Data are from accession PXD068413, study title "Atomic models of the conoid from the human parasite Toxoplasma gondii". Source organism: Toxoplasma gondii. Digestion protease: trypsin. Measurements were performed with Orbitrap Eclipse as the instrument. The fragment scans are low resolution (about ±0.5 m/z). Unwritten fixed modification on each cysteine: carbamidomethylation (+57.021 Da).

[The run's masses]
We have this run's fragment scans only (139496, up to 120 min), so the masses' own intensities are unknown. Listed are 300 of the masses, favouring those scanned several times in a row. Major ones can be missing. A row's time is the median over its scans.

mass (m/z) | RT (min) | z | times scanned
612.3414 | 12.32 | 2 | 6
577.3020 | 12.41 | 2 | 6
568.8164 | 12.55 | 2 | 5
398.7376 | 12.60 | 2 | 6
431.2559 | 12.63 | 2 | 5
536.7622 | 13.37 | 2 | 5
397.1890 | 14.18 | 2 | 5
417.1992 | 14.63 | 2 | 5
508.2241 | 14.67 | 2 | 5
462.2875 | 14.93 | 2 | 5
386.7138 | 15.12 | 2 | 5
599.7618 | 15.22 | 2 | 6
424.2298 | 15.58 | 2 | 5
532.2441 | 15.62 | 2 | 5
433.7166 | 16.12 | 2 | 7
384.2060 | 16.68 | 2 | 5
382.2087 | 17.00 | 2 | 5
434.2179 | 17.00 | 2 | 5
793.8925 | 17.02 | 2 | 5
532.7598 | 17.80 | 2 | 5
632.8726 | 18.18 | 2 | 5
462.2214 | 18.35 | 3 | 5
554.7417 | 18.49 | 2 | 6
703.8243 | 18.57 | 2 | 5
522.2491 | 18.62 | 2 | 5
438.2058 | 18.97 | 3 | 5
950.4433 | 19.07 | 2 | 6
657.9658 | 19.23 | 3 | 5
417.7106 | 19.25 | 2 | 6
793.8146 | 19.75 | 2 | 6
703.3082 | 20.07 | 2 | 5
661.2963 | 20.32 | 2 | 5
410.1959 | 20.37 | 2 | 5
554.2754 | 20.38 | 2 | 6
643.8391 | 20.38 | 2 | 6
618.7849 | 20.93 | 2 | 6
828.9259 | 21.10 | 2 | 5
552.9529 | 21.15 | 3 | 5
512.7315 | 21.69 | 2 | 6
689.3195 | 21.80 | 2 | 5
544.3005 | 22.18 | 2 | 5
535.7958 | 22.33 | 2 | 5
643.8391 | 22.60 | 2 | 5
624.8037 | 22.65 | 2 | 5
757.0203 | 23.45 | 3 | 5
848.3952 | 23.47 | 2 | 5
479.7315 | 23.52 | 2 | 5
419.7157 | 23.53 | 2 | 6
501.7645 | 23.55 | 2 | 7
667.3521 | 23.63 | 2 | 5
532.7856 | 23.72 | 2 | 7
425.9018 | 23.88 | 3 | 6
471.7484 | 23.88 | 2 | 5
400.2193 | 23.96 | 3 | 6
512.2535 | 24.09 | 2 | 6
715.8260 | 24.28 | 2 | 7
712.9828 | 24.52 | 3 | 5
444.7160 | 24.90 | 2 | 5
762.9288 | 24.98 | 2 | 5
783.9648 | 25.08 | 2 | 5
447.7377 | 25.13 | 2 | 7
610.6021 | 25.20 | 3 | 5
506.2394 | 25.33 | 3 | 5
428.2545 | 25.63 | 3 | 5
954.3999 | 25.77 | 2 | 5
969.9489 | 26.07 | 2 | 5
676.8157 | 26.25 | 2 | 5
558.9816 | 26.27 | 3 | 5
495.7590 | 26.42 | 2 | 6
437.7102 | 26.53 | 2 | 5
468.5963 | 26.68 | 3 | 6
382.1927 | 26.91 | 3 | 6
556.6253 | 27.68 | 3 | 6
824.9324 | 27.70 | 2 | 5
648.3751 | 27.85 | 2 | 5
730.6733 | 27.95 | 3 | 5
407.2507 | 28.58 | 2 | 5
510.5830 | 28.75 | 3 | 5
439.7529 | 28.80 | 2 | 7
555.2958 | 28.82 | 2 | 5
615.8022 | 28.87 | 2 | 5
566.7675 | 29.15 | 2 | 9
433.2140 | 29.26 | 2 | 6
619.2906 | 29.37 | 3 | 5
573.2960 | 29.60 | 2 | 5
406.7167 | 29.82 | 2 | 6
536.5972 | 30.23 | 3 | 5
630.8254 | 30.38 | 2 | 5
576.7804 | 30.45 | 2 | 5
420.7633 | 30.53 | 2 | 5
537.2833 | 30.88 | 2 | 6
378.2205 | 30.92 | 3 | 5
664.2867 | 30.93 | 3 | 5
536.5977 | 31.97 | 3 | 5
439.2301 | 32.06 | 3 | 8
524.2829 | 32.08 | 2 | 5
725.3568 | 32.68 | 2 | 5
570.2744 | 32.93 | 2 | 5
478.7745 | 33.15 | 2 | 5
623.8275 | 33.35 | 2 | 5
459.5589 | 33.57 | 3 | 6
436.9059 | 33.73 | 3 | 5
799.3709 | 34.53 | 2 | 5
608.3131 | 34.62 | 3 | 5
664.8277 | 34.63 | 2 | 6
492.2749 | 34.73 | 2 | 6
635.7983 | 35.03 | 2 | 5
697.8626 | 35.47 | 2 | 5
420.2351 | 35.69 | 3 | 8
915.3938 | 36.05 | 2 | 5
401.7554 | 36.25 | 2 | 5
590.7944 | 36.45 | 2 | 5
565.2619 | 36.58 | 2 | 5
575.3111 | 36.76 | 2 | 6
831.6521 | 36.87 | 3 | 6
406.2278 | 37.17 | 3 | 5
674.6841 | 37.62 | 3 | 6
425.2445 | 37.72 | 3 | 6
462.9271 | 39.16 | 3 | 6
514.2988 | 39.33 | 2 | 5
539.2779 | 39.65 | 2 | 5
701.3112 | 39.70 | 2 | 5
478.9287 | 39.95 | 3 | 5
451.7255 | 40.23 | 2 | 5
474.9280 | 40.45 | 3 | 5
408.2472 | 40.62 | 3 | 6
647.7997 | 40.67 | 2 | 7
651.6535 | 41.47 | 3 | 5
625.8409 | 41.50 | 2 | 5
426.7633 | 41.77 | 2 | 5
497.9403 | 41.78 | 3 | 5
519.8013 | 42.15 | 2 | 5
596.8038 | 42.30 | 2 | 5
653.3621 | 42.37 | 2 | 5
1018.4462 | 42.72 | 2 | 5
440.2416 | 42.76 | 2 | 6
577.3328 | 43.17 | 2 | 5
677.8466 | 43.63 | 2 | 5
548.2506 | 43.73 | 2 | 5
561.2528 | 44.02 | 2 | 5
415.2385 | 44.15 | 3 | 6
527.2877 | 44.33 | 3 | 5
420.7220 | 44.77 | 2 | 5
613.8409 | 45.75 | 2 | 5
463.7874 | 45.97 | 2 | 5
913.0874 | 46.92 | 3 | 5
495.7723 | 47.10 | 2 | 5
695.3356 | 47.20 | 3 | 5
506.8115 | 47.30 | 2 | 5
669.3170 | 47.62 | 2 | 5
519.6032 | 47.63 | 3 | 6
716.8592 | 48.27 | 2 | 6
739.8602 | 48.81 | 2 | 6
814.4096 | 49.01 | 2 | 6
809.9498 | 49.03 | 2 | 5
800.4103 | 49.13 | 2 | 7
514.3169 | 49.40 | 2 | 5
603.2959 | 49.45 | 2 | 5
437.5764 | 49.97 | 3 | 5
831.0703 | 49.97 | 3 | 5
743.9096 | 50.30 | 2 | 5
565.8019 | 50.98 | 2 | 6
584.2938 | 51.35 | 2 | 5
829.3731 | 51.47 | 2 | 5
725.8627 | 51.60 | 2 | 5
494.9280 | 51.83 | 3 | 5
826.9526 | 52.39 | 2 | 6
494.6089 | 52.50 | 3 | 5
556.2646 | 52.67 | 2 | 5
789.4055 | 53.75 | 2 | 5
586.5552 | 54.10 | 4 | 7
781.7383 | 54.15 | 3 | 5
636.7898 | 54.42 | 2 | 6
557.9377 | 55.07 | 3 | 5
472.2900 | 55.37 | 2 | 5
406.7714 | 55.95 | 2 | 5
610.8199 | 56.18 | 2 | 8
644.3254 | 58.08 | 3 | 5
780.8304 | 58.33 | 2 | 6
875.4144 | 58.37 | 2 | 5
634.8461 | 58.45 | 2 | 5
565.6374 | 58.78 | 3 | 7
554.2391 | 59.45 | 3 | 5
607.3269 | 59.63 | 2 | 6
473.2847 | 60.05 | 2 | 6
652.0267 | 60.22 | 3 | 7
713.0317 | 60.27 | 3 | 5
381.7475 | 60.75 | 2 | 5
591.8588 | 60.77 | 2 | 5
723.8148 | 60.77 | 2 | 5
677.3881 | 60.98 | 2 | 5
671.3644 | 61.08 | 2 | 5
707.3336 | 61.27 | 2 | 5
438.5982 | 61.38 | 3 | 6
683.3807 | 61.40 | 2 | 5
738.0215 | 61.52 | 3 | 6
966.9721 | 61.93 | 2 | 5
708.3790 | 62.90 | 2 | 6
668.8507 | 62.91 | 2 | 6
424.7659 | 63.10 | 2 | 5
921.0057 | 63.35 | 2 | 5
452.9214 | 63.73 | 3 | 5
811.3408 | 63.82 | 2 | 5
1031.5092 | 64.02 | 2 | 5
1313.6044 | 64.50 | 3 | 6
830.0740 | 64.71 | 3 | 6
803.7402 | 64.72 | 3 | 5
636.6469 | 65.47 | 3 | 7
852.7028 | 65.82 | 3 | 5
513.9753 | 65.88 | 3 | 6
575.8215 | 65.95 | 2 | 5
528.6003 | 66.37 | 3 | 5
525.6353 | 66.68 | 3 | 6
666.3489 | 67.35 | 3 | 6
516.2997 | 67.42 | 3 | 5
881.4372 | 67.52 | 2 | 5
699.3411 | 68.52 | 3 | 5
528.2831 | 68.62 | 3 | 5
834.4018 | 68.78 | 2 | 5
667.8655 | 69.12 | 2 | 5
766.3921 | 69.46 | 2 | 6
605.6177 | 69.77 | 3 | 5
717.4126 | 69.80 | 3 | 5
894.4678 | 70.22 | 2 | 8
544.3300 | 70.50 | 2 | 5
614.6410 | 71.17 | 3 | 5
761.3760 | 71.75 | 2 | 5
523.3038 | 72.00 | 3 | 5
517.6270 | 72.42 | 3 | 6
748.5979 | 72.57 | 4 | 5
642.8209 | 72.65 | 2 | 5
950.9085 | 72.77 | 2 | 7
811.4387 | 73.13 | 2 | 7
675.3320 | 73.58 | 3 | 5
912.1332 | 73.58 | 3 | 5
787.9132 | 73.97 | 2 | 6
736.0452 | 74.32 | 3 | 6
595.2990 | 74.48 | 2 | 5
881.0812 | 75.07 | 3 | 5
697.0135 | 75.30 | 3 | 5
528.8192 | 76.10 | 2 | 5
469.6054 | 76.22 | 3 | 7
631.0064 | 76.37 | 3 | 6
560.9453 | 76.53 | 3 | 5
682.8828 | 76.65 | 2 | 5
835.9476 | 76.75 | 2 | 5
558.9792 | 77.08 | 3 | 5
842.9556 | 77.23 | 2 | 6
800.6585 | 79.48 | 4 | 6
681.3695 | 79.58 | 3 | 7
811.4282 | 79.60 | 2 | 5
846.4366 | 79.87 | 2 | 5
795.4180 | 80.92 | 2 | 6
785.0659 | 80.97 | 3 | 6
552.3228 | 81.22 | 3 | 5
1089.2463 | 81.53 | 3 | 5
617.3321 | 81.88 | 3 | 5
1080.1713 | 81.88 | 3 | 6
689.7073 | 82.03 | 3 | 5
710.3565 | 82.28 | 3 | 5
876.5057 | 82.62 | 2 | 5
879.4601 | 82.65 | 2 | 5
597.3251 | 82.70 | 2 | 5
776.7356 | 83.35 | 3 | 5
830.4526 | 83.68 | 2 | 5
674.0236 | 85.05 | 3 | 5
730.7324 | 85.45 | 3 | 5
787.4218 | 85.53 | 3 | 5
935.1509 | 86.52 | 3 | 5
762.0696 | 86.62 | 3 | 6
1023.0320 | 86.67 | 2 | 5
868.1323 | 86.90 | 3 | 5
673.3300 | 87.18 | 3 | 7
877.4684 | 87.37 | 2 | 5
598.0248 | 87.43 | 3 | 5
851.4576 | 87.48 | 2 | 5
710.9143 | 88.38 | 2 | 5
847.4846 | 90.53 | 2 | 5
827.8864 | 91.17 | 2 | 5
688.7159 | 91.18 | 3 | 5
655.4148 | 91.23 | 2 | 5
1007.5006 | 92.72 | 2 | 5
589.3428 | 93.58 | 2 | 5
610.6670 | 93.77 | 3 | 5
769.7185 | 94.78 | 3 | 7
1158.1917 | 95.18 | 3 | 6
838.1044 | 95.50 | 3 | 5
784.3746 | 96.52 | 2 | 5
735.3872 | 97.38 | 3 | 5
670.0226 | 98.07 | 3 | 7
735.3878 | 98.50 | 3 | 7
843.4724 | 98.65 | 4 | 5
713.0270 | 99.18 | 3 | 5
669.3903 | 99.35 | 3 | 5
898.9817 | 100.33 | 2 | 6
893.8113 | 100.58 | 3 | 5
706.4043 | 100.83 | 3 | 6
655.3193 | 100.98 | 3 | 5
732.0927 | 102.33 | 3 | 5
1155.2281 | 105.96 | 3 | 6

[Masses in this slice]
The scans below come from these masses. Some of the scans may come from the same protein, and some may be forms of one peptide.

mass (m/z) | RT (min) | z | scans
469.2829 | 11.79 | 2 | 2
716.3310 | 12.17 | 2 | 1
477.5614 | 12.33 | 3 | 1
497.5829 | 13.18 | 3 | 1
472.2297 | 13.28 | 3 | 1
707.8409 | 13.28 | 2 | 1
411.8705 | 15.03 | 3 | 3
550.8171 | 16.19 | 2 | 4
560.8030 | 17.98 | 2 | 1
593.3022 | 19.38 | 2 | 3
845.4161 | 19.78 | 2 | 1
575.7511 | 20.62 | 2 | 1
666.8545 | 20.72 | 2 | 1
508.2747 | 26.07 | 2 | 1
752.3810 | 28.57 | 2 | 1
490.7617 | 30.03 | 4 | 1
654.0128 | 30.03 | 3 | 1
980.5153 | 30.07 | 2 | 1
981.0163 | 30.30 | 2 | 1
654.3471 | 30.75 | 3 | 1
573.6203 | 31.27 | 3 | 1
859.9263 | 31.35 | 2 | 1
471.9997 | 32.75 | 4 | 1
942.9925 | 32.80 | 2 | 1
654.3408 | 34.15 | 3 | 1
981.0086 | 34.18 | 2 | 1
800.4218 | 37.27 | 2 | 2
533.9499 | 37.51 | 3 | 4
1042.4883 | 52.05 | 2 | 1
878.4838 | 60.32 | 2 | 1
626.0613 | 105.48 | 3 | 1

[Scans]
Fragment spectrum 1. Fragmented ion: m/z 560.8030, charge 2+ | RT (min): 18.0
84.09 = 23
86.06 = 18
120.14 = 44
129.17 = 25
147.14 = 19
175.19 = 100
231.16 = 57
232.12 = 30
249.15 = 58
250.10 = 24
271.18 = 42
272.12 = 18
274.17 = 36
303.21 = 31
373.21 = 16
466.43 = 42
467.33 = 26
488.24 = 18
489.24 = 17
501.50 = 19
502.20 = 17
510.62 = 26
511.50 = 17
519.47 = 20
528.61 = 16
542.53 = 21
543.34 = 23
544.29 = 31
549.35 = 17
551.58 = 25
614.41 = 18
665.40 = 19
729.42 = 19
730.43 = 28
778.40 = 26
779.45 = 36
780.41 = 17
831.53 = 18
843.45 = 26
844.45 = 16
Peptide: unassigned

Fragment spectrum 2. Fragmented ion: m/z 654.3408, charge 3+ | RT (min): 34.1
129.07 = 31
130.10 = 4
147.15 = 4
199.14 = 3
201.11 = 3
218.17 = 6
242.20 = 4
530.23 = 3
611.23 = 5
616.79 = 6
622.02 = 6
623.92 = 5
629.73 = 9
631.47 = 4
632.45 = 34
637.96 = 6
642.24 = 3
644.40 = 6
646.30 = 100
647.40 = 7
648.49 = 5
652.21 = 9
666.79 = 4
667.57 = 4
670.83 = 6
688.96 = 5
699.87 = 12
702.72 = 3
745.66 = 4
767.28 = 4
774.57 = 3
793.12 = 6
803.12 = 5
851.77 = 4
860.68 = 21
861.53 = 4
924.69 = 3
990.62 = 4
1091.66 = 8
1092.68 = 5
Peptide: LKN(+0.98)DIDAVTTDKEAVEAK 0.95
Protein: Uncharacterized protein (TGRH88_031650, A0A7J6KA61)
Matched peaks:
- y1, 147.15
- y2, 218.17
- y6, 646.30
- y7, 774.57
- y9, 990.62
- y10, 1091.66
- y12++, 631.47
- y13++, 688.96
- y14++, 745.66
- y15++, 803.12
- y16++, 860.68
- y17++, 924.69
- b2, 242.20
- y1-H2O, 129.07
- y2-NH3, 201.11
- y6 isotope, 647.40
- y10 isotope, 1092.68

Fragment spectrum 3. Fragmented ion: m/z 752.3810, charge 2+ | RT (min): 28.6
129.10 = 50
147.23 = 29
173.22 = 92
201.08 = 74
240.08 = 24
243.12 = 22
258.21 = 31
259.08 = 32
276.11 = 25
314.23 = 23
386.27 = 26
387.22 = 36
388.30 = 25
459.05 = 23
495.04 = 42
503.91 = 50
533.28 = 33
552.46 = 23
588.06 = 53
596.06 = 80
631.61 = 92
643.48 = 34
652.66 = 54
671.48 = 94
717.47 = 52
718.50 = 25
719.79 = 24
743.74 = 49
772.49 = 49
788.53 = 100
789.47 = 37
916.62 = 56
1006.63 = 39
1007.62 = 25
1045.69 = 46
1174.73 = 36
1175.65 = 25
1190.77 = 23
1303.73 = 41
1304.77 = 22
Peptide: SLEEEKAALEQEK 0.99
Protein: Uncharacterized protein (TGRH88_031650, A0A7J6KA61)
Matched peaks:
- y1, 147.23
- y2, 276.11
- y4, 533.28
- y6, 717.47
- y7, 788.53
- y8, 916.62
- y8++, 459.05
- y9, 1045.69
- y10, 1174.73
- y10++, 588.06
- y11, 1303.73
- y11++, 652.66
- b2, 201.08
- y1-H2O, 129.10
- y3-H2O, 386.27
- a2, 173.22
- precursor-H2O++, 743.74
- y6 isotope, 718.50
- y7 isotope, 789.47
- y10 isotope, 1175.65
- y11 isotope, 1304.77

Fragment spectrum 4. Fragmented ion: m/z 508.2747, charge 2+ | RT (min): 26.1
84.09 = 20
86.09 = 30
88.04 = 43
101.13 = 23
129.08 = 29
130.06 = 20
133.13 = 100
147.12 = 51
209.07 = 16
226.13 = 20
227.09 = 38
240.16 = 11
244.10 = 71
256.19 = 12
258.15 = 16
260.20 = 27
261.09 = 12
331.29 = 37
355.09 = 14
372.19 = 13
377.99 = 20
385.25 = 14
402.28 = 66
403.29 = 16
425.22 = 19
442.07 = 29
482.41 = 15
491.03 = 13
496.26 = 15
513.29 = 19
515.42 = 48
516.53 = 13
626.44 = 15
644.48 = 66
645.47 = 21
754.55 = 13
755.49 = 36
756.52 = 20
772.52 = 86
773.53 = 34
Peptide: DQQEIAAIK 0.99
Protein: Uncharacterized protein (TGRH88_031650, A0A7J6KA61)
Matched peaks:
- y1, 147.12
- y2, 260.20
- y3, 331.29
- y4, 402.28
- y5, 515.42
- y5++, 258.15
- y6, 644.48
- y7, 772.52
- b2, 244.10
- b3, 372.19
- y1-H2O, 129.08
- y4-NH3, 385.25
- y6-H2O, 626.44
- y7-NH3, 755.49
- b2-H2O, 226.13
- b2-NH3, 227.09
- b3-NH3, 355.09
- a1, 88.04
- Imm-L/I, 86.09
- y4 isotope, 403.29
- y5 isotope, 516.53
- y6 isotope, 645.47
- y7-NH3 isotope, 756.52
- y7 isotope, 773.53

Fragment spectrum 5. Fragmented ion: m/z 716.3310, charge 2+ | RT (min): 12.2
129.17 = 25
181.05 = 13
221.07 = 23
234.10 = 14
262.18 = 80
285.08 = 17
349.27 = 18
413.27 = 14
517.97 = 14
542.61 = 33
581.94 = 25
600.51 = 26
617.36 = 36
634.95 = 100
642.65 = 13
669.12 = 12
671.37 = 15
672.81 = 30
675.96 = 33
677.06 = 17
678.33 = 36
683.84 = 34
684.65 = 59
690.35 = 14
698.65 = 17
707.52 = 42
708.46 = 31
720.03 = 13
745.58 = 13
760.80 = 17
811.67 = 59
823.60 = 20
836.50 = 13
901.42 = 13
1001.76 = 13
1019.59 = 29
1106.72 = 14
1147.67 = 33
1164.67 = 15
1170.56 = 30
Peptide: M(+15.99)HKEEAEALN(+0.98)SR 0.98
Protein: Uncharacterized protein (TGRH88_031650, A0A7J6KA61)
Matched peaks:
- y2, 262.18
- y6, 690.35
- y9, 1019.59
- y10, 1147.67
- b2, 285.08
- b3, 413.27
- b5, 671.37
- b10, 1170.56
- precursor-H2O++, 707.52

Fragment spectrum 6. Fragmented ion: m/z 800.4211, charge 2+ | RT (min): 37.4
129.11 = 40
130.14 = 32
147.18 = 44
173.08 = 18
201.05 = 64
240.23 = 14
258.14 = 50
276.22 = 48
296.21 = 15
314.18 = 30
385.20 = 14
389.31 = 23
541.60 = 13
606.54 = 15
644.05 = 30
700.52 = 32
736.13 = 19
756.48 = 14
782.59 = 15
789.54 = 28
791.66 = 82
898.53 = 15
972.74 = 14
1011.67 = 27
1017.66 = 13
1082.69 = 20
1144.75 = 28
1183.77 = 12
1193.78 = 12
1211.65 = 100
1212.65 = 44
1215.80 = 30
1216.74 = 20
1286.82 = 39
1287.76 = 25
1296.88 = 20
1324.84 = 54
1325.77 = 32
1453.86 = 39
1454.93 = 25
Peptide: EAIAAGDRLNAEIEK 0.99
Protein: Uncharacterized protein (TGRH88_031650, A0A7J6KA61)
Matched peaks:
- y1, 147.18
- y2, 276.22
- y3, 389.31
- y8, 972.74
- y10, 1144.75
- y11, 1215.80
- y12, 1286.82
- y12++, 644.05
- y13++, 700.52
- y14++, 736.13
- b2, 201.05
- b3, 314.18
- b4, 385.20
- b10, 1011.67
- b11, 1082.69
- b12, 1211.65
- b12++, 606.54
- b13, 1324.84
- b14, 1453.86
- b3-H2O, 296.21
- b12-H2O, 1193.78
- a2, 173.08
- a8, 756.48
- a12, 1183.77
- a13, 1296.88
- precursor-H2O++, 791.66
- b12 isotope, 1212.65
- y11 isotope, 1216.74
- y12 isotope, 1287.76
- b13 isotope, 1325.77
- b14 isotope, 1454.93

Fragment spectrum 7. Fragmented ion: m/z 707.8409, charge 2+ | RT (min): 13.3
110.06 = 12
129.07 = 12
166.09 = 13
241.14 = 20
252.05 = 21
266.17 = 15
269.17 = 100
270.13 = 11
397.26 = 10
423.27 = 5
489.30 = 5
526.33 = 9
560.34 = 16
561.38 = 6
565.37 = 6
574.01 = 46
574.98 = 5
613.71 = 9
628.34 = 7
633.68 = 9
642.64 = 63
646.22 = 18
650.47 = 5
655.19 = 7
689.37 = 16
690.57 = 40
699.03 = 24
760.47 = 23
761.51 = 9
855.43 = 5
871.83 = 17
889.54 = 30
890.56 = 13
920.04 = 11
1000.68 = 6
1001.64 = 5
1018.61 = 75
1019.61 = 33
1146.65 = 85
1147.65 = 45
Peptide: MHKEEAEALNSR 0.99
Protein: Uncharacterized protein (TGRH88_031650, A0A7J6KA61)
Matched peaks:
- y4, 489.30
- y5, 560.34
- y6, 689.37
- y7, 760.47
- y8, 889.54
- y9, 1018.61
- y10, 1146.65
- y10++, 574.01
- y11++, 642.64
- b2, 269.17
- b3, 397.26
- b4, 526.33
- b5, 655.19
- b7, 855.43
- y9-H2O, 1000.68
- a2, 241.14
- precursor-H2O++, 699.03
- Imm-H, 110.06
- y5 isotope, 561.38
- y7 isotope, 761.51
- y8 isotope, 890.56
- y9 isotope, 1019.61
- y10 isotope, 1147.65

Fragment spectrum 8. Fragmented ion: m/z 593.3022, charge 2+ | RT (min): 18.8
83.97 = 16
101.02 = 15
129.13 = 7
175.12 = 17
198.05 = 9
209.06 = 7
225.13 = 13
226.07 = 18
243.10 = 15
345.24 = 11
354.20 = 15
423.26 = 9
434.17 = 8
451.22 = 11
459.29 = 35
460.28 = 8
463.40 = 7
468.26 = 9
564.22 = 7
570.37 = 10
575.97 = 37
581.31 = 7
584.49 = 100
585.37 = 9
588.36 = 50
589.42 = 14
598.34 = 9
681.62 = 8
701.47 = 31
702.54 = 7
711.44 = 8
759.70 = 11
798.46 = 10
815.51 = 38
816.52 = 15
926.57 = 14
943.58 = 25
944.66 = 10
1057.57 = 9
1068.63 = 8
Peptide: QNQNLENGLR 0.99
Protein: Uncharacterized protein (TGRH88_031650, A0A7J6KA61)
Matched peaks:
- y1, 175.12
- y3, 345.24
- y4, 459.29
- y5, 588.36
- y6, 701.47
- y7, 815.51
- y8, 943.58
- y9, 1057.57
- b2, 243.10
- b5, 598.34
- y7-NH3, 798.46
- y8-NH3, 926.57
- y8-H2O++, 463.40
- b2-H2O, 225.13
- b2-NH3, 226.07
- b3-NH3, 354.20
- b4-NH3, 468.26
- b5-NH3, 581.31
- a1, 101.02
- y5-H2O or a5, 570.37
- precursor-H2O++, 584.49
- y4 isotope, 460.28
- y5 isotope, 589.42
- y6 isotope, 702.54
- y7 isotope, 816.52
- y8 isotope, 944.66

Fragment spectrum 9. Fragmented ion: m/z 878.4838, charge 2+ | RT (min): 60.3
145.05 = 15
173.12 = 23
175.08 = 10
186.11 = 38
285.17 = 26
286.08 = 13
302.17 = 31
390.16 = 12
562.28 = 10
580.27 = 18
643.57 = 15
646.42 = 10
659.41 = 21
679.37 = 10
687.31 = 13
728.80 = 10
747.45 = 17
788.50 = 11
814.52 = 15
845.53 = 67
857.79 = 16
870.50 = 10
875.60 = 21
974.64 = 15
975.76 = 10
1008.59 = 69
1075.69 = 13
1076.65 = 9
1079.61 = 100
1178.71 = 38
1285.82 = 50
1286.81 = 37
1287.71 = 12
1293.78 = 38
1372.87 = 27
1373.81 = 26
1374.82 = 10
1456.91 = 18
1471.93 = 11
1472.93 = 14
Peptide: GQVVSPLTVQTSPSLSR 0.99
Protein: DNA topoisomerase 2 (TGRH88_002560, A0A7J6KFP0)
Matched peaks:
- y1, 175.08
- y6, 646.42
- y7, 747.45
- y8, 875.60
- y9, 974.64
- y10, 1075.69
- y12, 1285.82
- y12++, 643.57
- y13, 1372.87
- y13++, 687.31
- y14, 1471.93
- b2, 186.11
- b3, 285.17
- y9 isotope, 975.76
- y10 isotope, 1076.65
- y12 isotope, 1286.81
- y13 isotope, 1373.81

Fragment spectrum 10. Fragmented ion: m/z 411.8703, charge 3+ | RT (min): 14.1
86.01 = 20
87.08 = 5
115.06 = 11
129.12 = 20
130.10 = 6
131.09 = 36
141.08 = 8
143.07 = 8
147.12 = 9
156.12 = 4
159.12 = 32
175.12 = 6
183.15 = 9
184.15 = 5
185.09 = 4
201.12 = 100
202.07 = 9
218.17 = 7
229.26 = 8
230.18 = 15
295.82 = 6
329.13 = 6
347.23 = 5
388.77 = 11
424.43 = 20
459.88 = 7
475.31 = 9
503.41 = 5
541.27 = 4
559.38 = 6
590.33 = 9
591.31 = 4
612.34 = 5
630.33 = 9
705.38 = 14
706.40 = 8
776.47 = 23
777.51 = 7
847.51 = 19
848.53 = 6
Peptide: DLSAAADDKEAK 0.99
Protein: Uncharacterized protein (TGRH88_031650, A0A7J6KA61)
Matched peaks:
- y1, 147.12
- y2, 218.17
- y3, 347.23
- y4, 475.31
- y5, 590.33
- y5++, 295.82
- y6, 705.38
- y7, 776.47
- y7++, 388.77
- y8, 847.51
- y8++, 424.43
- y9++, 459.88
- y10++, 503.41
- b2, 229.26
- b2++, 115.06
- y1-H2O, 129.12
- y3-H2O, 329.13
- a2, 201.12
- Imm-L/I, 86.01
- y5 isotope, 591.31
- y6 isotope, 706.40
- y7 isotope, 777.51
- y8 isotope, 848.53

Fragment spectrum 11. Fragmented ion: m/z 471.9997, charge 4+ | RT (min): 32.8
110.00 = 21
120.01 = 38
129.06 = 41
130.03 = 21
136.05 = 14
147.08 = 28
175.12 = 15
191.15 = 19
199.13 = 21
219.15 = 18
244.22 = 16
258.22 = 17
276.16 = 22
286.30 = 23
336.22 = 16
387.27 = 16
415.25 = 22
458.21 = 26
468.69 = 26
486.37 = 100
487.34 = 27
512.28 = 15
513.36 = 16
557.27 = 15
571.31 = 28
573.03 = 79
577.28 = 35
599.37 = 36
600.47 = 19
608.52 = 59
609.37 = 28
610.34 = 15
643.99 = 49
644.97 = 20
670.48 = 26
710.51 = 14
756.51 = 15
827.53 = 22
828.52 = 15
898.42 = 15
Against scan 6, the neutral mass is about 285.14 Da heavier. The peaks in common include that scan's y1, y2 and y12++. Shifted by that mass: that scan's b2 to 486.37 (b4 here), b3 to 599.37 (b5 here), b4 to 670.48 (b6 here).
Peptide: EREAIAAGDRLNAEIEK 0.99
Protein: Uncharacterized protein (TGRH88_031650, A0A7J6KA61)
Matched peaks:
- y1, 147.08
- y2, 276.16
- y10++, 573.03
- y11++, 608.52
- y12++, 643.99
- b2, 286.30
- b3, 415.25
- b4, 486.37
- b5, 599.37
- b6, 670.48
- y1-H2O, 129.06
- a3, 387.27
- a2 or y2-H2O, 258.22
- y5-H2O or a5, 571.31
- b4 isotope, 487.34
- b5 isotope, 600.47

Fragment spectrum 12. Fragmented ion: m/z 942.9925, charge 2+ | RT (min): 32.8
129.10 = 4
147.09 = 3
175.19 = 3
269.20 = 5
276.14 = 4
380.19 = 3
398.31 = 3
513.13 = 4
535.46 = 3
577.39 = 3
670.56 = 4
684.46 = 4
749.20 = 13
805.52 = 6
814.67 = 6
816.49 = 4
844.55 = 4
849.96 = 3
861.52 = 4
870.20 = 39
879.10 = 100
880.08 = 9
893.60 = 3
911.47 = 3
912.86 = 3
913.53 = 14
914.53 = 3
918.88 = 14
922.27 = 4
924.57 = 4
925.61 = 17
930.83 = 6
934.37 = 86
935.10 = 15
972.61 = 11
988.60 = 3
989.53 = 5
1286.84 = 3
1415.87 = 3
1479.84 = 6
Same neutral mass as scan 11, in a different charge state and at about the same time. Recurring here: that scan's b6, y1 and y2.
Peptide: EREAIAAGDRLNAEIEK 0.99
Protein: Uncharacterized protein (TGRH88_031650, A0A7J6KA61)
Matched peaks:
- y1, 147.09
- y2, 276.14
- y7, 816.49
- y8, 972.61
- y12, 1286.84
- b6, 670.56
- b9, 913.53
- b13++, 684.46
- b14++, 749.20
- b15++, 805.52
- b16++, 870.20
- y1-H2O, 129.10
- b2-NH3, 269.20
- b3-NH3, 398.31
- b14-NH3, 1479.84
- precursor-H2O++, 934.37
- b9 isotope, 914.53

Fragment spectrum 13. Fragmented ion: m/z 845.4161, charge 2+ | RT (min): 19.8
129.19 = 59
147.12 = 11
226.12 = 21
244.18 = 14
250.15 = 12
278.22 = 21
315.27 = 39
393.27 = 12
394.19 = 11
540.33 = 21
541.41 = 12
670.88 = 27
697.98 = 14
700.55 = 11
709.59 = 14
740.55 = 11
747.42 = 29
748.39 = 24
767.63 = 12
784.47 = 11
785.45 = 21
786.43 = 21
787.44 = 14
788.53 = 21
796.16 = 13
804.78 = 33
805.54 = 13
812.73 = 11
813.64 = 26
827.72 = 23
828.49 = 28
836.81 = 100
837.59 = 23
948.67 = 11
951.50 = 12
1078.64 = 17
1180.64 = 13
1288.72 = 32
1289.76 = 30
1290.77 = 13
Peptide: TGDKPIQYSCPQPAK 0.99
Protein: Uncharacterized protein (TGME49_271935, S8F1P9)
Matched peaks:
- y1, 147.12
- y3, 315.27
- y5, 540.33
- y7, 787.44
- y9, 1078.64
- y11, 1288.72
- b7, 740.55
- y1-H2O, 129.19
- precursor-H2O++, 836.81
- y11 isotope, 1289.76

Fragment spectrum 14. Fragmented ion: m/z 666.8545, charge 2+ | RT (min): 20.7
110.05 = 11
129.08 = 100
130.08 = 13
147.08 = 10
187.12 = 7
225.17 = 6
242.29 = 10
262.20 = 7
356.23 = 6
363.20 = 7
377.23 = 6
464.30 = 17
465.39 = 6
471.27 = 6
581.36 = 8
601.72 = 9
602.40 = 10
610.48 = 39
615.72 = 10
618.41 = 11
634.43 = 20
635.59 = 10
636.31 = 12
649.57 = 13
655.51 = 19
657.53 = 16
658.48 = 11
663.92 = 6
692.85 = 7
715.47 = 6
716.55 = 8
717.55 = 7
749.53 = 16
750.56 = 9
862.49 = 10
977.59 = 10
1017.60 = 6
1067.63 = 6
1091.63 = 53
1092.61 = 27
Against scan 2, this peptide measures about 628.31 Da lighter. The peaks in common include that scan's b2 and y1. Shifted by that mass, divided by the ion's charge: that scan's y17++ to 610.48 (y11++ here).
Peptide: LKNDIDAVTTDK 0.99
Protein: Uncharacterized protein (TGRH88_031650, A0A7J6KA61)
Matched peaks:
- y1, 147.08
- y2, 262.20
- y3, 363.20
- y4, 464.30
- y6, 634.43
- y7, 749.53
- y8, 862.49
- y9, 977.59
- y10, 1091.63
- y11++, 610.48
- b2, 242.29
- b3, 356.23
- b4, 471.27
- y1-H2O, 129.08
- b2-NH3, 225.17
- y4 isotope, 465.39
- y6 isotope, 635.59
- y7 isotope, 750.56
- y10 isotope, 1092.61

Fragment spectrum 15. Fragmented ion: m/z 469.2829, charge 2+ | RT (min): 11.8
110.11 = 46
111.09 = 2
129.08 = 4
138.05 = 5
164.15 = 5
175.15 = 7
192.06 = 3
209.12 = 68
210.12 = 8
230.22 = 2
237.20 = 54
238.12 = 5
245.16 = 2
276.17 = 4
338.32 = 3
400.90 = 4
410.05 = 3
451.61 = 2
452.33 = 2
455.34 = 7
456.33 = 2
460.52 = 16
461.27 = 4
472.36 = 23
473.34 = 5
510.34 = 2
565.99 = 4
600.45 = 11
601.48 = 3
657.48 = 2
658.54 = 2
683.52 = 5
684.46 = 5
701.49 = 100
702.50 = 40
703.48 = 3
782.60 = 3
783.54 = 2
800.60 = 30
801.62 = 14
Peptide: HVTKPLSR 0.99
Protein: Uncharacterized protein (TGME49_271935, S8F1P9)
Matched peaks:
- y1, 175.15
- y4, 472.36
- y5, 600.45
- y6, 701.49
- y7, 800.60
- y7++, 400.90
- b2, 237.20
- b3, 338.32
- y2-NH3, 245.16
- y4-NH3, 455.34
- y6-H2O, 683.52
- y7-H2O, 782.60
- a2, 209.12
- precursor-H2O++, 460.52
- y4-NH3 isotope, 456.33
- y4 isotope, 473.34
- y5 isotope, 601.48
- y6 isotope, 702.50
- y7 isotope, 801.62

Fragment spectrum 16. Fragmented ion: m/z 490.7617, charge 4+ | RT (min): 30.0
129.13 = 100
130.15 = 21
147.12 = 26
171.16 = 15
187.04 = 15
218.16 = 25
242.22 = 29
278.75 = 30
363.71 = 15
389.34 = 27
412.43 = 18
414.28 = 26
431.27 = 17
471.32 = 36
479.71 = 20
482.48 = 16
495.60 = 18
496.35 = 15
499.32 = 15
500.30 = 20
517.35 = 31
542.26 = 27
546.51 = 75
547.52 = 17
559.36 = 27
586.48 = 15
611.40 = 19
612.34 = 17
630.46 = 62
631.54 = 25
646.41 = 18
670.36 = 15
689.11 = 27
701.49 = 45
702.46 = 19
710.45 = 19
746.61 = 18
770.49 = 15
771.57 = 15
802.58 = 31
Relative to scan 2, this peptide measures about 0.98 Da lighter. Shared peaks include scan 2's b2, y1, y2, y6 and y13++.
Peptide: LKNDIDAVTTDKEAVEAK 0.99
Protein: Uncharacterized protein (TGRH88_031650, A0A7J6KA61)
Matched peaks:
- y1, 147.12
- y2, 218.16
- y5, 517.35
- y6, 646.41
- y10++, 546.51
- y13++, 689.11
- b2, 242.22
- b4, 471.32
- b7, 770.49
- y1-H2O, 129.13
- y5-H2O, 499.32
- y5-NH3, 500.30

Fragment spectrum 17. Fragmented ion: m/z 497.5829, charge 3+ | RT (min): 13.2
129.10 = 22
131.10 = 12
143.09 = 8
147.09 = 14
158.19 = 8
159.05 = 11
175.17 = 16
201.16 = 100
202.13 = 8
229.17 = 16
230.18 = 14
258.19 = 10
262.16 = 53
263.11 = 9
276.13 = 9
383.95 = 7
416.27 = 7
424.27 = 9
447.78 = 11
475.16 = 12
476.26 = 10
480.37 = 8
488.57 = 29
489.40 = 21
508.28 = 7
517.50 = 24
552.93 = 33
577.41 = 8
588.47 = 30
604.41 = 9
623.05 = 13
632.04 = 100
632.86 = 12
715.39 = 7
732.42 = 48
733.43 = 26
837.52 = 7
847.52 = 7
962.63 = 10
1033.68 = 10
Against scan 10, the neutral mass is about 257.14 Da heavier. Recurring here: that scan's b2 and y1. Shifted by that mass, divided by the ion's charge: that scan's y2 to 475.16 (y4 here), y3 to 604.41 (y5 here), y4 to 732.42 (y6 here), y5 to 847.52 (y7 here), y5++ to 424.27 (y7++ here).
Peptide: DLSAAADDKEAKEK 0.99
Protein: Uncharacterized protein (TGRH88_031650, A0A7J6KA61)
Matched peaks:
- y1, 147.09
- y2, 276.13
- y4, 475.16
- y5, 604.41
- y6, 732.42
- y7, 847.52
- y7++, 424.27
- y8, 962.63
- y9, 1033.68
- y9++, 517.50
- y10++, 552.93
- y11++, 588.47
- y12++, 632.04
- b2, 229.17
- y1-H2O, 129.10
- y2-H2O, 258.19
- y6-NH3, 715.39
- y9-H2O++, 508.28
- y12-H2O++, 623.05
- a2, 201.16
- y6 isotope, 733.43

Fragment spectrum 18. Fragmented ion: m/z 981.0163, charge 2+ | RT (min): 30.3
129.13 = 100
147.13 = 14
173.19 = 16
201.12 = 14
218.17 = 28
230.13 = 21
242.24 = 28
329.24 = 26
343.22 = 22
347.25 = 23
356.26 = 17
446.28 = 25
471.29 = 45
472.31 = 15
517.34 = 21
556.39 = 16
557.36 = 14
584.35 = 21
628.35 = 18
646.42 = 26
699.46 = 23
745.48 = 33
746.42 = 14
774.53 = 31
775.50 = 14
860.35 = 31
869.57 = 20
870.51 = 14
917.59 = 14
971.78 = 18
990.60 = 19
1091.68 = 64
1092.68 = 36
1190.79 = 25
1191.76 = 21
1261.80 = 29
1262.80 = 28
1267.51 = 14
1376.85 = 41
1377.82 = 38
Peptide: LKNDIDAVTTDKEAVEAK isolated at M+1 0.99
Protein: Uncharacterized protein (TGRH88_031650, A0A7J6KA61)
Matched peaks:
- y1, 147.13
- y2, 218.17
- y3, 347.25
- y4, 446.28
- y5, 517.34
- y6, 646.42
- y7, 774.53
- y9, 990.60
- y10, 1091.68
- y11, 1190.79
- y12, 1261.80
- y13, 1376.85
- y14++, 745.48
- y16++, 860.35
- b2, 242.24
- b3, 356.26
- b4, 471.29
- b5, 584.35
- b6, 699.46
- b8, 869.57
- y1-H2O, 129.13
- y2-NH3, 201.12
- y3-H2O, 329.24
- y6-H2O, 628.35
- a5, 556.39
- precursor-H2O++, 971.78
- b4 isotope, 472.31
- y7 isotope, 775.50
- b8 isotope, 870.51
- y10 isotope, 1092.68
- y11 isotope, 1191.76
- y12 isotope, 1262.80
- y13 isotope, 1377.82

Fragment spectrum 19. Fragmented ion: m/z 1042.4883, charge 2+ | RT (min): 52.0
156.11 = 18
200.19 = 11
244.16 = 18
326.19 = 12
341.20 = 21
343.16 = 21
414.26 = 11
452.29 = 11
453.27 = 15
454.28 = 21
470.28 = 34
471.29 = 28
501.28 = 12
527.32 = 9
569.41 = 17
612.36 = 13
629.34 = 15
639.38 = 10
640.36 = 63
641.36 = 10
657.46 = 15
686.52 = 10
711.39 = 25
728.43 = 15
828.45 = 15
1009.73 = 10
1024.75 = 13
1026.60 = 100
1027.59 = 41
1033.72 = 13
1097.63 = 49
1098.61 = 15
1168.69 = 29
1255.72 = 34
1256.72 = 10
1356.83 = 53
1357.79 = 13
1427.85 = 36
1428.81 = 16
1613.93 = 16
Peptide: QVDQWATSAAPTSTAVEGQH 0.99
Protein: Uncharacterized protein (TGME49_271935, S8F1P9)
Matched peaks:
- y1, 156.11
- y3, 341.20
- y4, 470.28
- y5, 569.41
- y6, 640.36
- y8, 828.45
- y10, 1026.60
- y11, 1097.63
- y12, 1168.69
- y13, 1255.72
- y14, 1356.83
- y15, 1427.85
- y16, 1613.93
- b3, 343.16
- b4, 471.29
- b5, 657.46
- b6, 728.43
- b12, 1256.72
- y4-H2O, 452.29
- b3-NH3, 326.19
- b4-NH3, 454.28
- b5-H2O, 639.38
- b6-NH3, 711.39
- a2, 200.19
- a5, 629.34
- b4-H2O or y4-NH3, 453.27
- precursor-H2O++, 1033.72
- y6 isotope, 641.36
- y10 isotope, 1027.59
- y11 isotope, 1098.61
- y14 isotope, 1357.79
- y15 isotope, 1428.81

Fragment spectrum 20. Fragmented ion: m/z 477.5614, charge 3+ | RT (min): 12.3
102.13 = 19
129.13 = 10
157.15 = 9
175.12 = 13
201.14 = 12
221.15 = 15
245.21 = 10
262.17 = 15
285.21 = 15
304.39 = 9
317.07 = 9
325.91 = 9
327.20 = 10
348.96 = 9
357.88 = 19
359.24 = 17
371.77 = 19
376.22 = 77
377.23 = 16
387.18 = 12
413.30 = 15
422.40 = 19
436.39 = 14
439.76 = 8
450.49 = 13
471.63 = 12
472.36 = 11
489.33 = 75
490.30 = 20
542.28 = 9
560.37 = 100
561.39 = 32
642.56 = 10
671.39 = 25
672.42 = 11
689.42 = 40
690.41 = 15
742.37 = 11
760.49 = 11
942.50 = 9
Relative to scan 5, the neutral mass is about 0.99 Da lighter. Shared peaks include that scan's b2, b3 and y2.
Peptide: M(+15.99)HKEEAEALNSR 0.99
Protein: Uncharacterized protein (TGRH88_031650, A0A7J6KA61)
Matched peaks:
- y1, 175.12
- y2, 262.17
- y3, 376.22
- y4, 489.33
- y5, 560.37
- y6, 689.42
- y7, 760.49
- y11++, 642.56
- b2, 285.21
- b3, 413.30
- b4, 542.28
- b6, 742.37
- b8, 942.50
- y1-H2O, 157.15
- y3-NH3, 359.24
- y2-NH3 or y4++, 245.21
- b6++ or y7-H2O++, 371.77
- b7++ or y8-H2O++, 436.39
- b5 or y6-H2O, 671.39
- y3 isotope, 377.23
- y4 isotope, 490.30
- y5 isotope, 561.39
- y6 isotope, 690.41

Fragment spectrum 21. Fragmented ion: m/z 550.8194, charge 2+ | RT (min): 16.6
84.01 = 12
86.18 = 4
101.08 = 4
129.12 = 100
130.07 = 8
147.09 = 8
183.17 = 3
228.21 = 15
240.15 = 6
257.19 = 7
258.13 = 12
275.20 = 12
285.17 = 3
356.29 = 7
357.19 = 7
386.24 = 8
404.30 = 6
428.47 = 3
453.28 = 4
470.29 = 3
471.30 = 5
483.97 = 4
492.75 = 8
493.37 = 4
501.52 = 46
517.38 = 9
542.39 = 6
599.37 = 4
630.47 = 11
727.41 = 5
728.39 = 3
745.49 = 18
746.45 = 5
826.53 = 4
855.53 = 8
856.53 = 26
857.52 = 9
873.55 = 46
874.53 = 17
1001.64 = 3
Peptide: VKQDLLEQK 0.99
Protein: Uncharacterized protein (TGRH88_031650, A0A7J6KA61)
Matched peaks:
- y1, 147.09
- y2, 275.20
- y3, 404.30
- y4, 517.38
- y5, 630.47
- y6, 745.49
- y7, 873.55
- y8, 1001.64
- y8++, 501.52
- b2, 228.21
- b3, 356.29
- b4, 471.30
- b7, 826.53
- y1-H2O, 129.12
- y2-H2O, 257.19
- y2-NH3, 258.13
- y3-H2O, 386.24
- y6-H2O, 727.41
- y7-H2O, 855.53
- y7-NH3, 856.53
- b4-H2O, 453.28
- Imm-L/I, 86.18
- y6 isotope, 746.45
- y7-NH3 isotope, 857.52
- y7 isotope, 874.53

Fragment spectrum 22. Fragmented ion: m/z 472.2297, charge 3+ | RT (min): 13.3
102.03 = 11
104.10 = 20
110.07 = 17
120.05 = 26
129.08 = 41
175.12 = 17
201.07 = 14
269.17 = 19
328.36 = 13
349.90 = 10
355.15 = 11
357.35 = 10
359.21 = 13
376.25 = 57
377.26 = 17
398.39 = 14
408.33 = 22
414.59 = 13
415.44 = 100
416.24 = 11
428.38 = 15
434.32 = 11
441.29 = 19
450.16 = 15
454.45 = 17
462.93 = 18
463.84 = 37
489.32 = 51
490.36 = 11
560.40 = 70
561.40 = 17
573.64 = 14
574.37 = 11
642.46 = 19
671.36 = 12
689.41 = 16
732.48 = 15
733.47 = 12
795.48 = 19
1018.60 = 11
The same neutral mass as scan 7, in a different charge state and at about the same time. The peaks in common include that scan's b2, y4, y5, y6, y9 and y11++.
Peptide: MHKEEAEALNSR 0.99
Protein: Uncharacterized protein (TGRH88_031650, A0A7J6KA61)
Matched peaks:
- y1, 175.12
- y3, 376.25
- y4, 489.32
- y5, 560.40
- y6, 689.41
- y9, 1018.60
- y11++, 642.46
- b2, 269.17
- b5++, 328.36
- b7++, 428.38
- b8++, 463.84
- b11+++, 414.59
- y3-NH3, 359.21
- y6-H2O, 671.36
- Imm-M, 104.10
- Imm-H, 110.07
- y3 isotope, 377.26
- y4 isotope, 490.36
- y5 isotope, 561.40

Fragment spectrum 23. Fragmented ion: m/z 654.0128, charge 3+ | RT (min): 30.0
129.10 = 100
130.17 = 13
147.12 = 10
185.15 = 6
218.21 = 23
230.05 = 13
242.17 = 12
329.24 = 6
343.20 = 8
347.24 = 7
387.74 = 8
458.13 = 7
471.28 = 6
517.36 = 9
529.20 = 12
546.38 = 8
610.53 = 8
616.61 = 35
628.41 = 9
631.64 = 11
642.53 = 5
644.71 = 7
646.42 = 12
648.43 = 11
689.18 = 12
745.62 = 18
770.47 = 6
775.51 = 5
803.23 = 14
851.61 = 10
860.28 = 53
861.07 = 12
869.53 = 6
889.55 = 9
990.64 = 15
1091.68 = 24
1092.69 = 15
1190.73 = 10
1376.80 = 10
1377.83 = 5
The same neutral mass as scan 16, in a different charge state and at about the same time. Recurring here: that scan's b4, b7, y1, y2, y5, y6, y10++ and y13++.
Peptide: LKNDIDAVTTDKEAVEAK 0.99
Protein: Uncharacterized protein (TGRH88_031650, A0A7J6KA61)
Matched peaks:
- y1, 147.12
- y2, 218.21
- y3, 347.24
- y5, 517.36
- y6, 646.42
- y7++, 387.74
- y8, 889.55
- y9, 990.64
- y10, 1091.68
- y10++, 546.38
- y11, 1190.73
- y12++, 631.64
- y13, 1376.80
- y13++, 689.18
- y14++, 745.62
- y15++, 803.23
- y16++, 860.28
- y17+++, 616.61
- b2, 242.17
- b4, 471.28
- b7, 770.47
- b8, 869.53
- y1-H2O, 129.10
- y3-H2O, 329.24
- y6-H2O, 628.41
- b8-H2O or y16-NH3++, 851.61
- precursor-H2O+++, 648.43
- y10 isotope, 1092.69
- y13 isotope, 1377.83

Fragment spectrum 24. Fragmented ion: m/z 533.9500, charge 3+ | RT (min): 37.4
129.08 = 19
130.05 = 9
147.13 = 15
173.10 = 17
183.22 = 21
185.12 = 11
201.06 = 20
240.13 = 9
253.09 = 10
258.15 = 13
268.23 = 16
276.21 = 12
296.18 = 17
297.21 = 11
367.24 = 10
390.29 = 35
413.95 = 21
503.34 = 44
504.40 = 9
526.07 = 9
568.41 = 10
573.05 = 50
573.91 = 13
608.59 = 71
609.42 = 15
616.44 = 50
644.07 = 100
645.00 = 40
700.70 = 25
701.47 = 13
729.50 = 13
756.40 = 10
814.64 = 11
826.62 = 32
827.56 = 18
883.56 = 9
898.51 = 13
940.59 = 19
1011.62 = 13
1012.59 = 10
The same neutral mass as scan 6, in a different charge state and at about the same time. Recurring here: scan 6's b2, b10, y1, y2, y12++ and y13++.
Peptide: EAIAAGDRLNAEIEK 0.99
Protein: Uncharacterized protein (TGRH88_031650, A0A7J6KA61)
Matched peaks:
- y1, 147.13
- y2, 276.21
- y10++, 573.05
- y11++, 608.59
- y12++, 644.07
- y13++, 700.70
- b2, 201.06
- b10, 1011.62
- y1-H2O, 129.08
- y2-H2O, 258.15
- b2-H2O, 183.22
- b3-H2O, 296.18
- b4-H2O, 367.24
- a2, 173.10
- b10 isotope, 1012.59

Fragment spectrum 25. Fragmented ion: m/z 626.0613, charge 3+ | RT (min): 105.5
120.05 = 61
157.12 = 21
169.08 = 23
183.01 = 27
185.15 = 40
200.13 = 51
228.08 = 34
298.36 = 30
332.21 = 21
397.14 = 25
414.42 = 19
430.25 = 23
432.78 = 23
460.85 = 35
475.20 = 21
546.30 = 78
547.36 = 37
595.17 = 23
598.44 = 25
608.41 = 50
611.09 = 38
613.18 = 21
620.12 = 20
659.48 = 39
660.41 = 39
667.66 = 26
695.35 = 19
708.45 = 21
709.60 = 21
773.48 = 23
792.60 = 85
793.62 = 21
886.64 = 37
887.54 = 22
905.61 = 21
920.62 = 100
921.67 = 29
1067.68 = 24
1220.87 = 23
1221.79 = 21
Peptide: NLLTTLPAFLPPLKLPK 0.90
Protein: DNA topoisomerase 2 (TGRH88_002560, A0A7J6KFP0)
Matched peaks:
- y5, 598.44
- y6, 695.35
- y7, 792.60
- y7++, 397.14
- y8, 905.61
- y11, 1220.87
- y11++, 611.09
- y12++, 667.66
- b2, 228.08
- b10-NH3, 1067.68
- a2, 200.13
- precursor-H2O+++, 620.12
- Imm-F, 120.05
- y7 isotope, 793.62
- y11 isotope, 1221.79

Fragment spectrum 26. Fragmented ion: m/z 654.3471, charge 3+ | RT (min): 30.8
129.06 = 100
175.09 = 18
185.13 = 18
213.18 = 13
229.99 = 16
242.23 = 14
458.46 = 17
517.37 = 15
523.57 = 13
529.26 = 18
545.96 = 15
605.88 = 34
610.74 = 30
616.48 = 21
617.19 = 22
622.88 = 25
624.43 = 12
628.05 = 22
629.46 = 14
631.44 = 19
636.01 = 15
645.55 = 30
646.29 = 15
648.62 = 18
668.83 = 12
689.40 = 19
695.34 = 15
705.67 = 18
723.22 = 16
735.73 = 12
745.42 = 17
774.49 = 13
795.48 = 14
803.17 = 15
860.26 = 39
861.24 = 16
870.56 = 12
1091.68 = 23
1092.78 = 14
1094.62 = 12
Peptide: LKNDIDAVTTDKEAVEAK isolated at M+1 0.90
Protein: Uncharacterized protein (TGRH88_031650, A0A7J6KA61)
Matched peaks:
- y5, 517.37
- y6, 646.29
- y7, 774.49
- y10, 1091.68
- y12++, 631.44
- y14++, 745.42
- y15++, 803.17
- y16++, 860.26
- y17+++, 616.48
- b2, 242.23
- y1-H2O, 129.06
- y10 isotope, 1092.78

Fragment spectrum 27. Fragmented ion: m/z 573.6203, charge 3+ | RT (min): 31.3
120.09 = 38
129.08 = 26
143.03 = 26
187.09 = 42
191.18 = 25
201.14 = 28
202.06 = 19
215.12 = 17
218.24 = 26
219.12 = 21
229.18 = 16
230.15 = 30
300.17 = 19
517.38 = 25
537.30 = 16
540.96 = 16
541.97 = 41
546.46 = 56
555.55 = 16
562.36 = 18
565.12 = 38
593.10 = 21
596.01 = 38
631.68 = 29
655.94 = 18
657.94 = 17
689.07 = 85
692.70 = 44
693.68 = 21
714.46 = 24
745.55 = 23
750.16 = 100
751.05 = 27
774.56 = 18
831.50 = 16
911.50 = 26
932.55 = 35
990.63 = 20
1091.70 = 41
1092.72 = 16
Relative to scan 23, this peptide measures about 241.18 Da lighter. Shared peaks include that scan's y2, y5, y9, y10, y10++, y12++, y13++ and y14++. Shifted by that mass: that scan's b4 to 230.15 (b2 here).
Peptide: NDIDAVTTDKEAVEAK 0.99
Protein: Uncharacterized protein (TGRH88_031650, A0A7J6KA61)
Matched peaks:
- y2, 218.24
- y5, 517.38
- y7, 774.56
- y9, 990.63
- y10, 1091.70
- y10++, 546.46
- y11++, 596.01
- y12++, 631.68
- y13++, 689.07
- y14++, 745.55
- b2, 230.15
- y1-H2O, 129.08
- y2-NH3, 201.14
- b11-H2O++, 593.10
- b10++ or y10-H2O++, 537.30
- y10 isotope, 1092.72

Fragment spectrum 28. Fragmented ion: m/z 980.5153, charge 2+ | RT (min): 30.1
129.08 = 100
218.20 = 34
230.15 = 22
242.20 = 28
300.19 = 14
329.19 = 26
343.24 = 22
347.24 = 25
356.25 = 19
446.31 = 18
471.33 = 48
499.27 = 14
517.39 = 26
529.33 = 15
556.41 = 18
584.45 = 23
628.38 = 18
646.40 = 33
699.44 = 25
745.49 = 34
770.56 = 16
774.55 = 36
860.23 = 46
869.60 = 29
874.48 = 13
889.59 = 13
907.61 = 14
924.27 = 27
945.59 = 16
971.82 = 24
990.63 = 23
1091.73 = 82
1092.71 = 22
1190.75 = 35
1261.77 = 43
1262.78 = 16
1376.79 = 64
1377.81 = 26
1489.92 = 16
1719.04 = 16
The same neutral mass as scan 23, in a different charge state and at about the same time. The peaks in common include scan 23's y6, y8, y9, y10, y11, y13, y14++ and y16++.
Peptide: LKNDIDAVTTDKEAVEAK 0.99
Protein: Uncharacterized protein (TGRH88_031650, A0A7J6KA61)
Matched peaks:
- y2, 218.20
- y3, 347.24
- y4, 446.31
- y5, 517.39
- y6, 646.40
- y7, 774.55
- y8, 889.59
- y9, 990.63
- y10, 1091.73
- y11, 1190.75
- y12, 1261.77
- y13, 1376.79
- y14, 1489.92
- y14++, 745.49
- y16, 1719.04
- y16++, 860.23
- y17++, 924.27
- b2, 242.20
- b3, 356.25
- b4, 471.33
- b5, 584.45
- b6, 699.44
- b7, 770.56
- b8, 869.60
- b17++, 907.61
- y1-H2O, 129.08
- y3-H2O, 329.19
- y6-H2O, 628.38
- a5, 556.41
- precursor-H2O++, 971.82
- y10 isotope, 1092.71
- y12 isotope, 1262.78
- y13 isotope, 1377.81

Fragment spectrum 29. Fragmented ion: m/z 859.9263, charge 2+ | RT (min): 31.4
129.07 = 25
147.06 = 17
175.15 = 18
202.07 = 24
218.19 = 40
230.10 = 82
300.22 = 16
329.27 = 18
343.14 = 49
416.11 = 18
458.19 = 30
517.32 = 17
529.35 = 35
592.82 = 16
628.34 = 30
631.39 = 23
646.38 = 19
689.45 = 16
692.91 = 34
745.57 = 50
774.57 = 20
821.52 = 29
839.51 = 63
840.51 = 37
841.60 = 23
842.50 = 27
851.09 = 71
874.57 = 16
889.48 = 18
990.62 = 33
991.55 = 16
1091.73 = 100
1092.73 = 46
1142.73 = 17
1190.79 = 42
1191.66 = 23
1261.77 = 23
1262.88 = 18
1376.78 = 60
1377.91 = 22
Same neutral mass as scan 27, in a different charge state and at about the same time. Recurring here: that scan's b2, y2, y5, y7, y9, y10, y12++ and y14++.
Peptide: NDIDAVTTDKEAVEAK 0.99
Protein: Uncharacterized protein (TGRH88_031650, A0A7J6KA61)
Matched peaks:
- y1, 147.06
- y2, 218.19
- y5, 517.32
- y6, 646.38
- y7, 774.57
- y8, 889.48
- y9, 990.62
- y10, 1091.73
- y11, 1190.79
- y12, 1261.77
- y12++, 631.39
- y13, 1376.78
- y14++, 745.57
- b2, 230.10
- b3, 343.14
- b4, 458.19
- b5, 529.35
- b6, 628.34
- y3-H2O, 329.27
- a2, 202.07
- precursor-H2O++, 851.09
- y9 isotope, 991.55
- y10 isotope, 1092.73
- y11 isotope, 1191.66
- y12 isotope, 1262.88
- y13 isotope, 1377.91

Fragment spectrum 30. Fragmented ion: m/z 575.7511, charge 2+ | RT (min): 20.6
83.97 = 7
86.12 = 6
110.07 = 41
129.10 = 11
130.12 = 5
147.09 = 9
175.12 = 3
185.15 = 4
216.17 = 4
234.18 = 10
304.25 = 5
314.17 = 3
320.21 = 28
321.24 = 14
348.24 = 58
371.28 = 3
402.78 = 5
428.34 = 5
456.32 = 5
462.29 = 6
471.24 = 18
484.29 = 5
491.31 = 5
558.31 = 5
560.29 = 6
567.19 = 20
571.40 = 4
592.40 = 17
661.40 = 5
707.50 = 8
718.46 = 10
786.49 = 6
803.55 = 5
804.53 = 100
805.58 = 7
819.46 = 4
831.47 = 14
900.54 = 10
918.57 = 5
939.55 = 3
Peptide: no reliable match

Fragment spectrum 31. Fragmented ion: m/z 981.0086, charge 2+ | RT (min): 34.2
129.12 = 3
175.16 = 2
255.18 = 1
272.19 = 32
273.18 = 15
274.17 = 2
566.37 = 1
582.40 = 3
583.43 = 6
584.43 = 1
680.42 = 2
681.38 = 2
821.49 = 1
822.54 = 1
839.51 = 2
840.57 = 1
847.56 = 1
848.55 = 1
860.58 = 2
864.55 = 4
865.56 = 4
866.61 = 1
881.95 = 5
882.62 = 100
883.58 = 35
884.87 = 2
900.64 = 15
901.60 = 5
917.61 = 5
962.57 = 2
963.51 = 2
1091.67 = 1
Peptide: MDLGPGDAAGGGPLAPRPRR 0.20; or LKN(+0.98)DIDAVTTDKEAVEAK 0.10
Matched peaks, taking the likeliest candidate:
- y1, 175.16
- y5, 681.38
- y7, 865.56
- y8, 962.57
- y4-H2O, 566.37
- y7-H2O, 847.56
- y7 isotope, 866.61
- y8 isotope, 963.51

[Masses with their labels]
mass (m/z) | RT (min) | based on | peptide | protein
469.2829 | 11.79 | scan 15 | HVTKPLSR | Uncharacterized protein (S8F1P9)
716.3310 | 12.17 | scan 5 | M(+15.99)HKEEAEALN(+0.98)SR | Uncharacterized protein (A0A7J6KA61)
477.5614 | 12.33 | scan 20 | M(+15.99)HKEEAEALNSR | Uncharacterized protein (A0A7J6KA61)
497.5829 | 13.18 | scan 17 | DLSAAADDKEAKEK | Uncharacterized protein (A0A7J6KA61)
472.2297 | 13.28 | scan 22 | MHKEEAEALNSR | Uncharacterized protein (A0A7J6KA61)
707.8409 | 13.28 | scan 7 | MHKEEAEALNSR | Uncharacterized protein (A0A7J6KA61)
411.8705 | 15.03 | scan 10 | DLSAAADDKEAK | Uncharacterized protein (A0A7J6KA61)
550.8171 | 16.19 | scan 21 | VKQDLLEQK | Uncharacterized protein (A0A7J6KA61)
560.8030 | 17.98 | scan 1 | unknown | -
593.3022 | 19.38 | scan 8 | QNQNLENGLR | Uncharacterized protein (A0A7J6KA61)
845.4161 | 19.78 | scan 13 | TGDKPIQYSCPQPAK | Uncharacterized protein (S8F1P9)
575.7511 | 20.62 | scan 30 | unknown | -
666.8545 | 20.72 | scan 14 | LKNDIDAVTTDK | Uncharacterized protein (A0A7J6KA61)
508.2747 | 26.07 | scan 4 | DQQEIAAIK | Uncharacterized protein (A0A7J6KA61)
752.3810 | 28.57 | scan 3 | SLEEEKAALEQEK | Uncharacterized protein (A0A7J6KA61)
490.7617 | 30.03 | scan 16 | LKNDIDAVTTDKEAVEAK | Uncharacterized protein (A0A7J6KA61)
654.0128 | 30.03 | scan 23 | LKNDIDAVTTDKEAVEAK | Uncharacterized protein (A0A7J6KA61)
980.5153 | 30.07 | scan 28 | LKNDIDAVTTDKEAVEAK | Uncharacterized protein (A0A7J6KA61)
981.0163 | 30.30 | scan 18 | LKNDIDAVTTDKEAVEAK isolated at M+1 | Uncharacterized protein (A0A7J6KA61)
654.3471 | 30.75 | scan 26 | LKNDIDAVTTDKEAVEAK isolated at M+1 | Uncharacterized protein (A0A7J6KA61)
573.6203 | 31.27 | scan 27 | NDIDAVTTDKEAVEAK | Uncharacterized protein (A0A7J6KA61)
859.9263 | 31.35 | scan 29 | NDIDAVTTDKEAVEAK | Uncharacterized protein (A0A7J6KA61)
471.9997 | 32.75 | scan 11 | EREAIAAGDRLNAEIEK | Uncharacterized protein (A0A7J6KA61)
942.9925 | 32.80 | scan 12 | EREAIAAGDRLNAEIEK | Uncharacterized protein (A0A7J6KA61)
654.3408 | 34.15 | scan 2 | LKN(+0.98)DIDAVTTDKEAVEAK | Uncharacterized protein (A0A7J6KA61)
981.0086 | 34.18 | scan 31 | MDLGPGDAAGGGPLAPRPRR (only a guess) | -
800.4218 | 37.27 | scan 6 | EAIAAGDRLNAEIEK | Uncharacterized protein (A0A7J6KA61)
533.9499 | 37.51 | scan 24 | EAIAAGDRLNAEIEK | Uncharacterized protein (A0A7J6KA61)
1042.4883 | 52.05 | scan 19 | QVDQWATSAAPTSTAVEGQH | Uncharacterized protein (S8F1P9)
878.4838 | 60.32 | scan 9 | GQVVSPLTVQTSPSLSR | DNA topoisomerase 2 (A0A7J6KFP0)
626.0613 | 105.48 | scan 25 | NLLTTLPAFLPPLKLPK | DNA topoisomerase 2 (A0A7J6KFP0)

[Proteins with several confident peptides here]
- Scans 2, 3, 4, 5, 6, 7, 8, 10, 11, 12, 14, 16, 17, 18, 20, 21, 22, 23, 24, 26, 27, 28 and 29: 12 peptides of Uncharacterized protein (TGRH88_031650, A0A7J6KA61). These scans cover residues 989-1002, 1014-1022, 1025-1041, 1053-1070, 1077-1088, 1105-1117, 1126-1134 and 1141-1150 of its 1232 residues.
- Scans 9 and 25: 2 peptides of DNA topoisomerase 2 (TGRH88_002560, A0A7J6KFP0). These scans cover residues 164-180 and 428-444 of its 1315 residues.
- Scans 13, 15 and 19: 3 peptides of Uncharacterized protein (TGME49_271935, S8F1P9). These scans cover residues 4-11 and 55-89 of its 89 residues.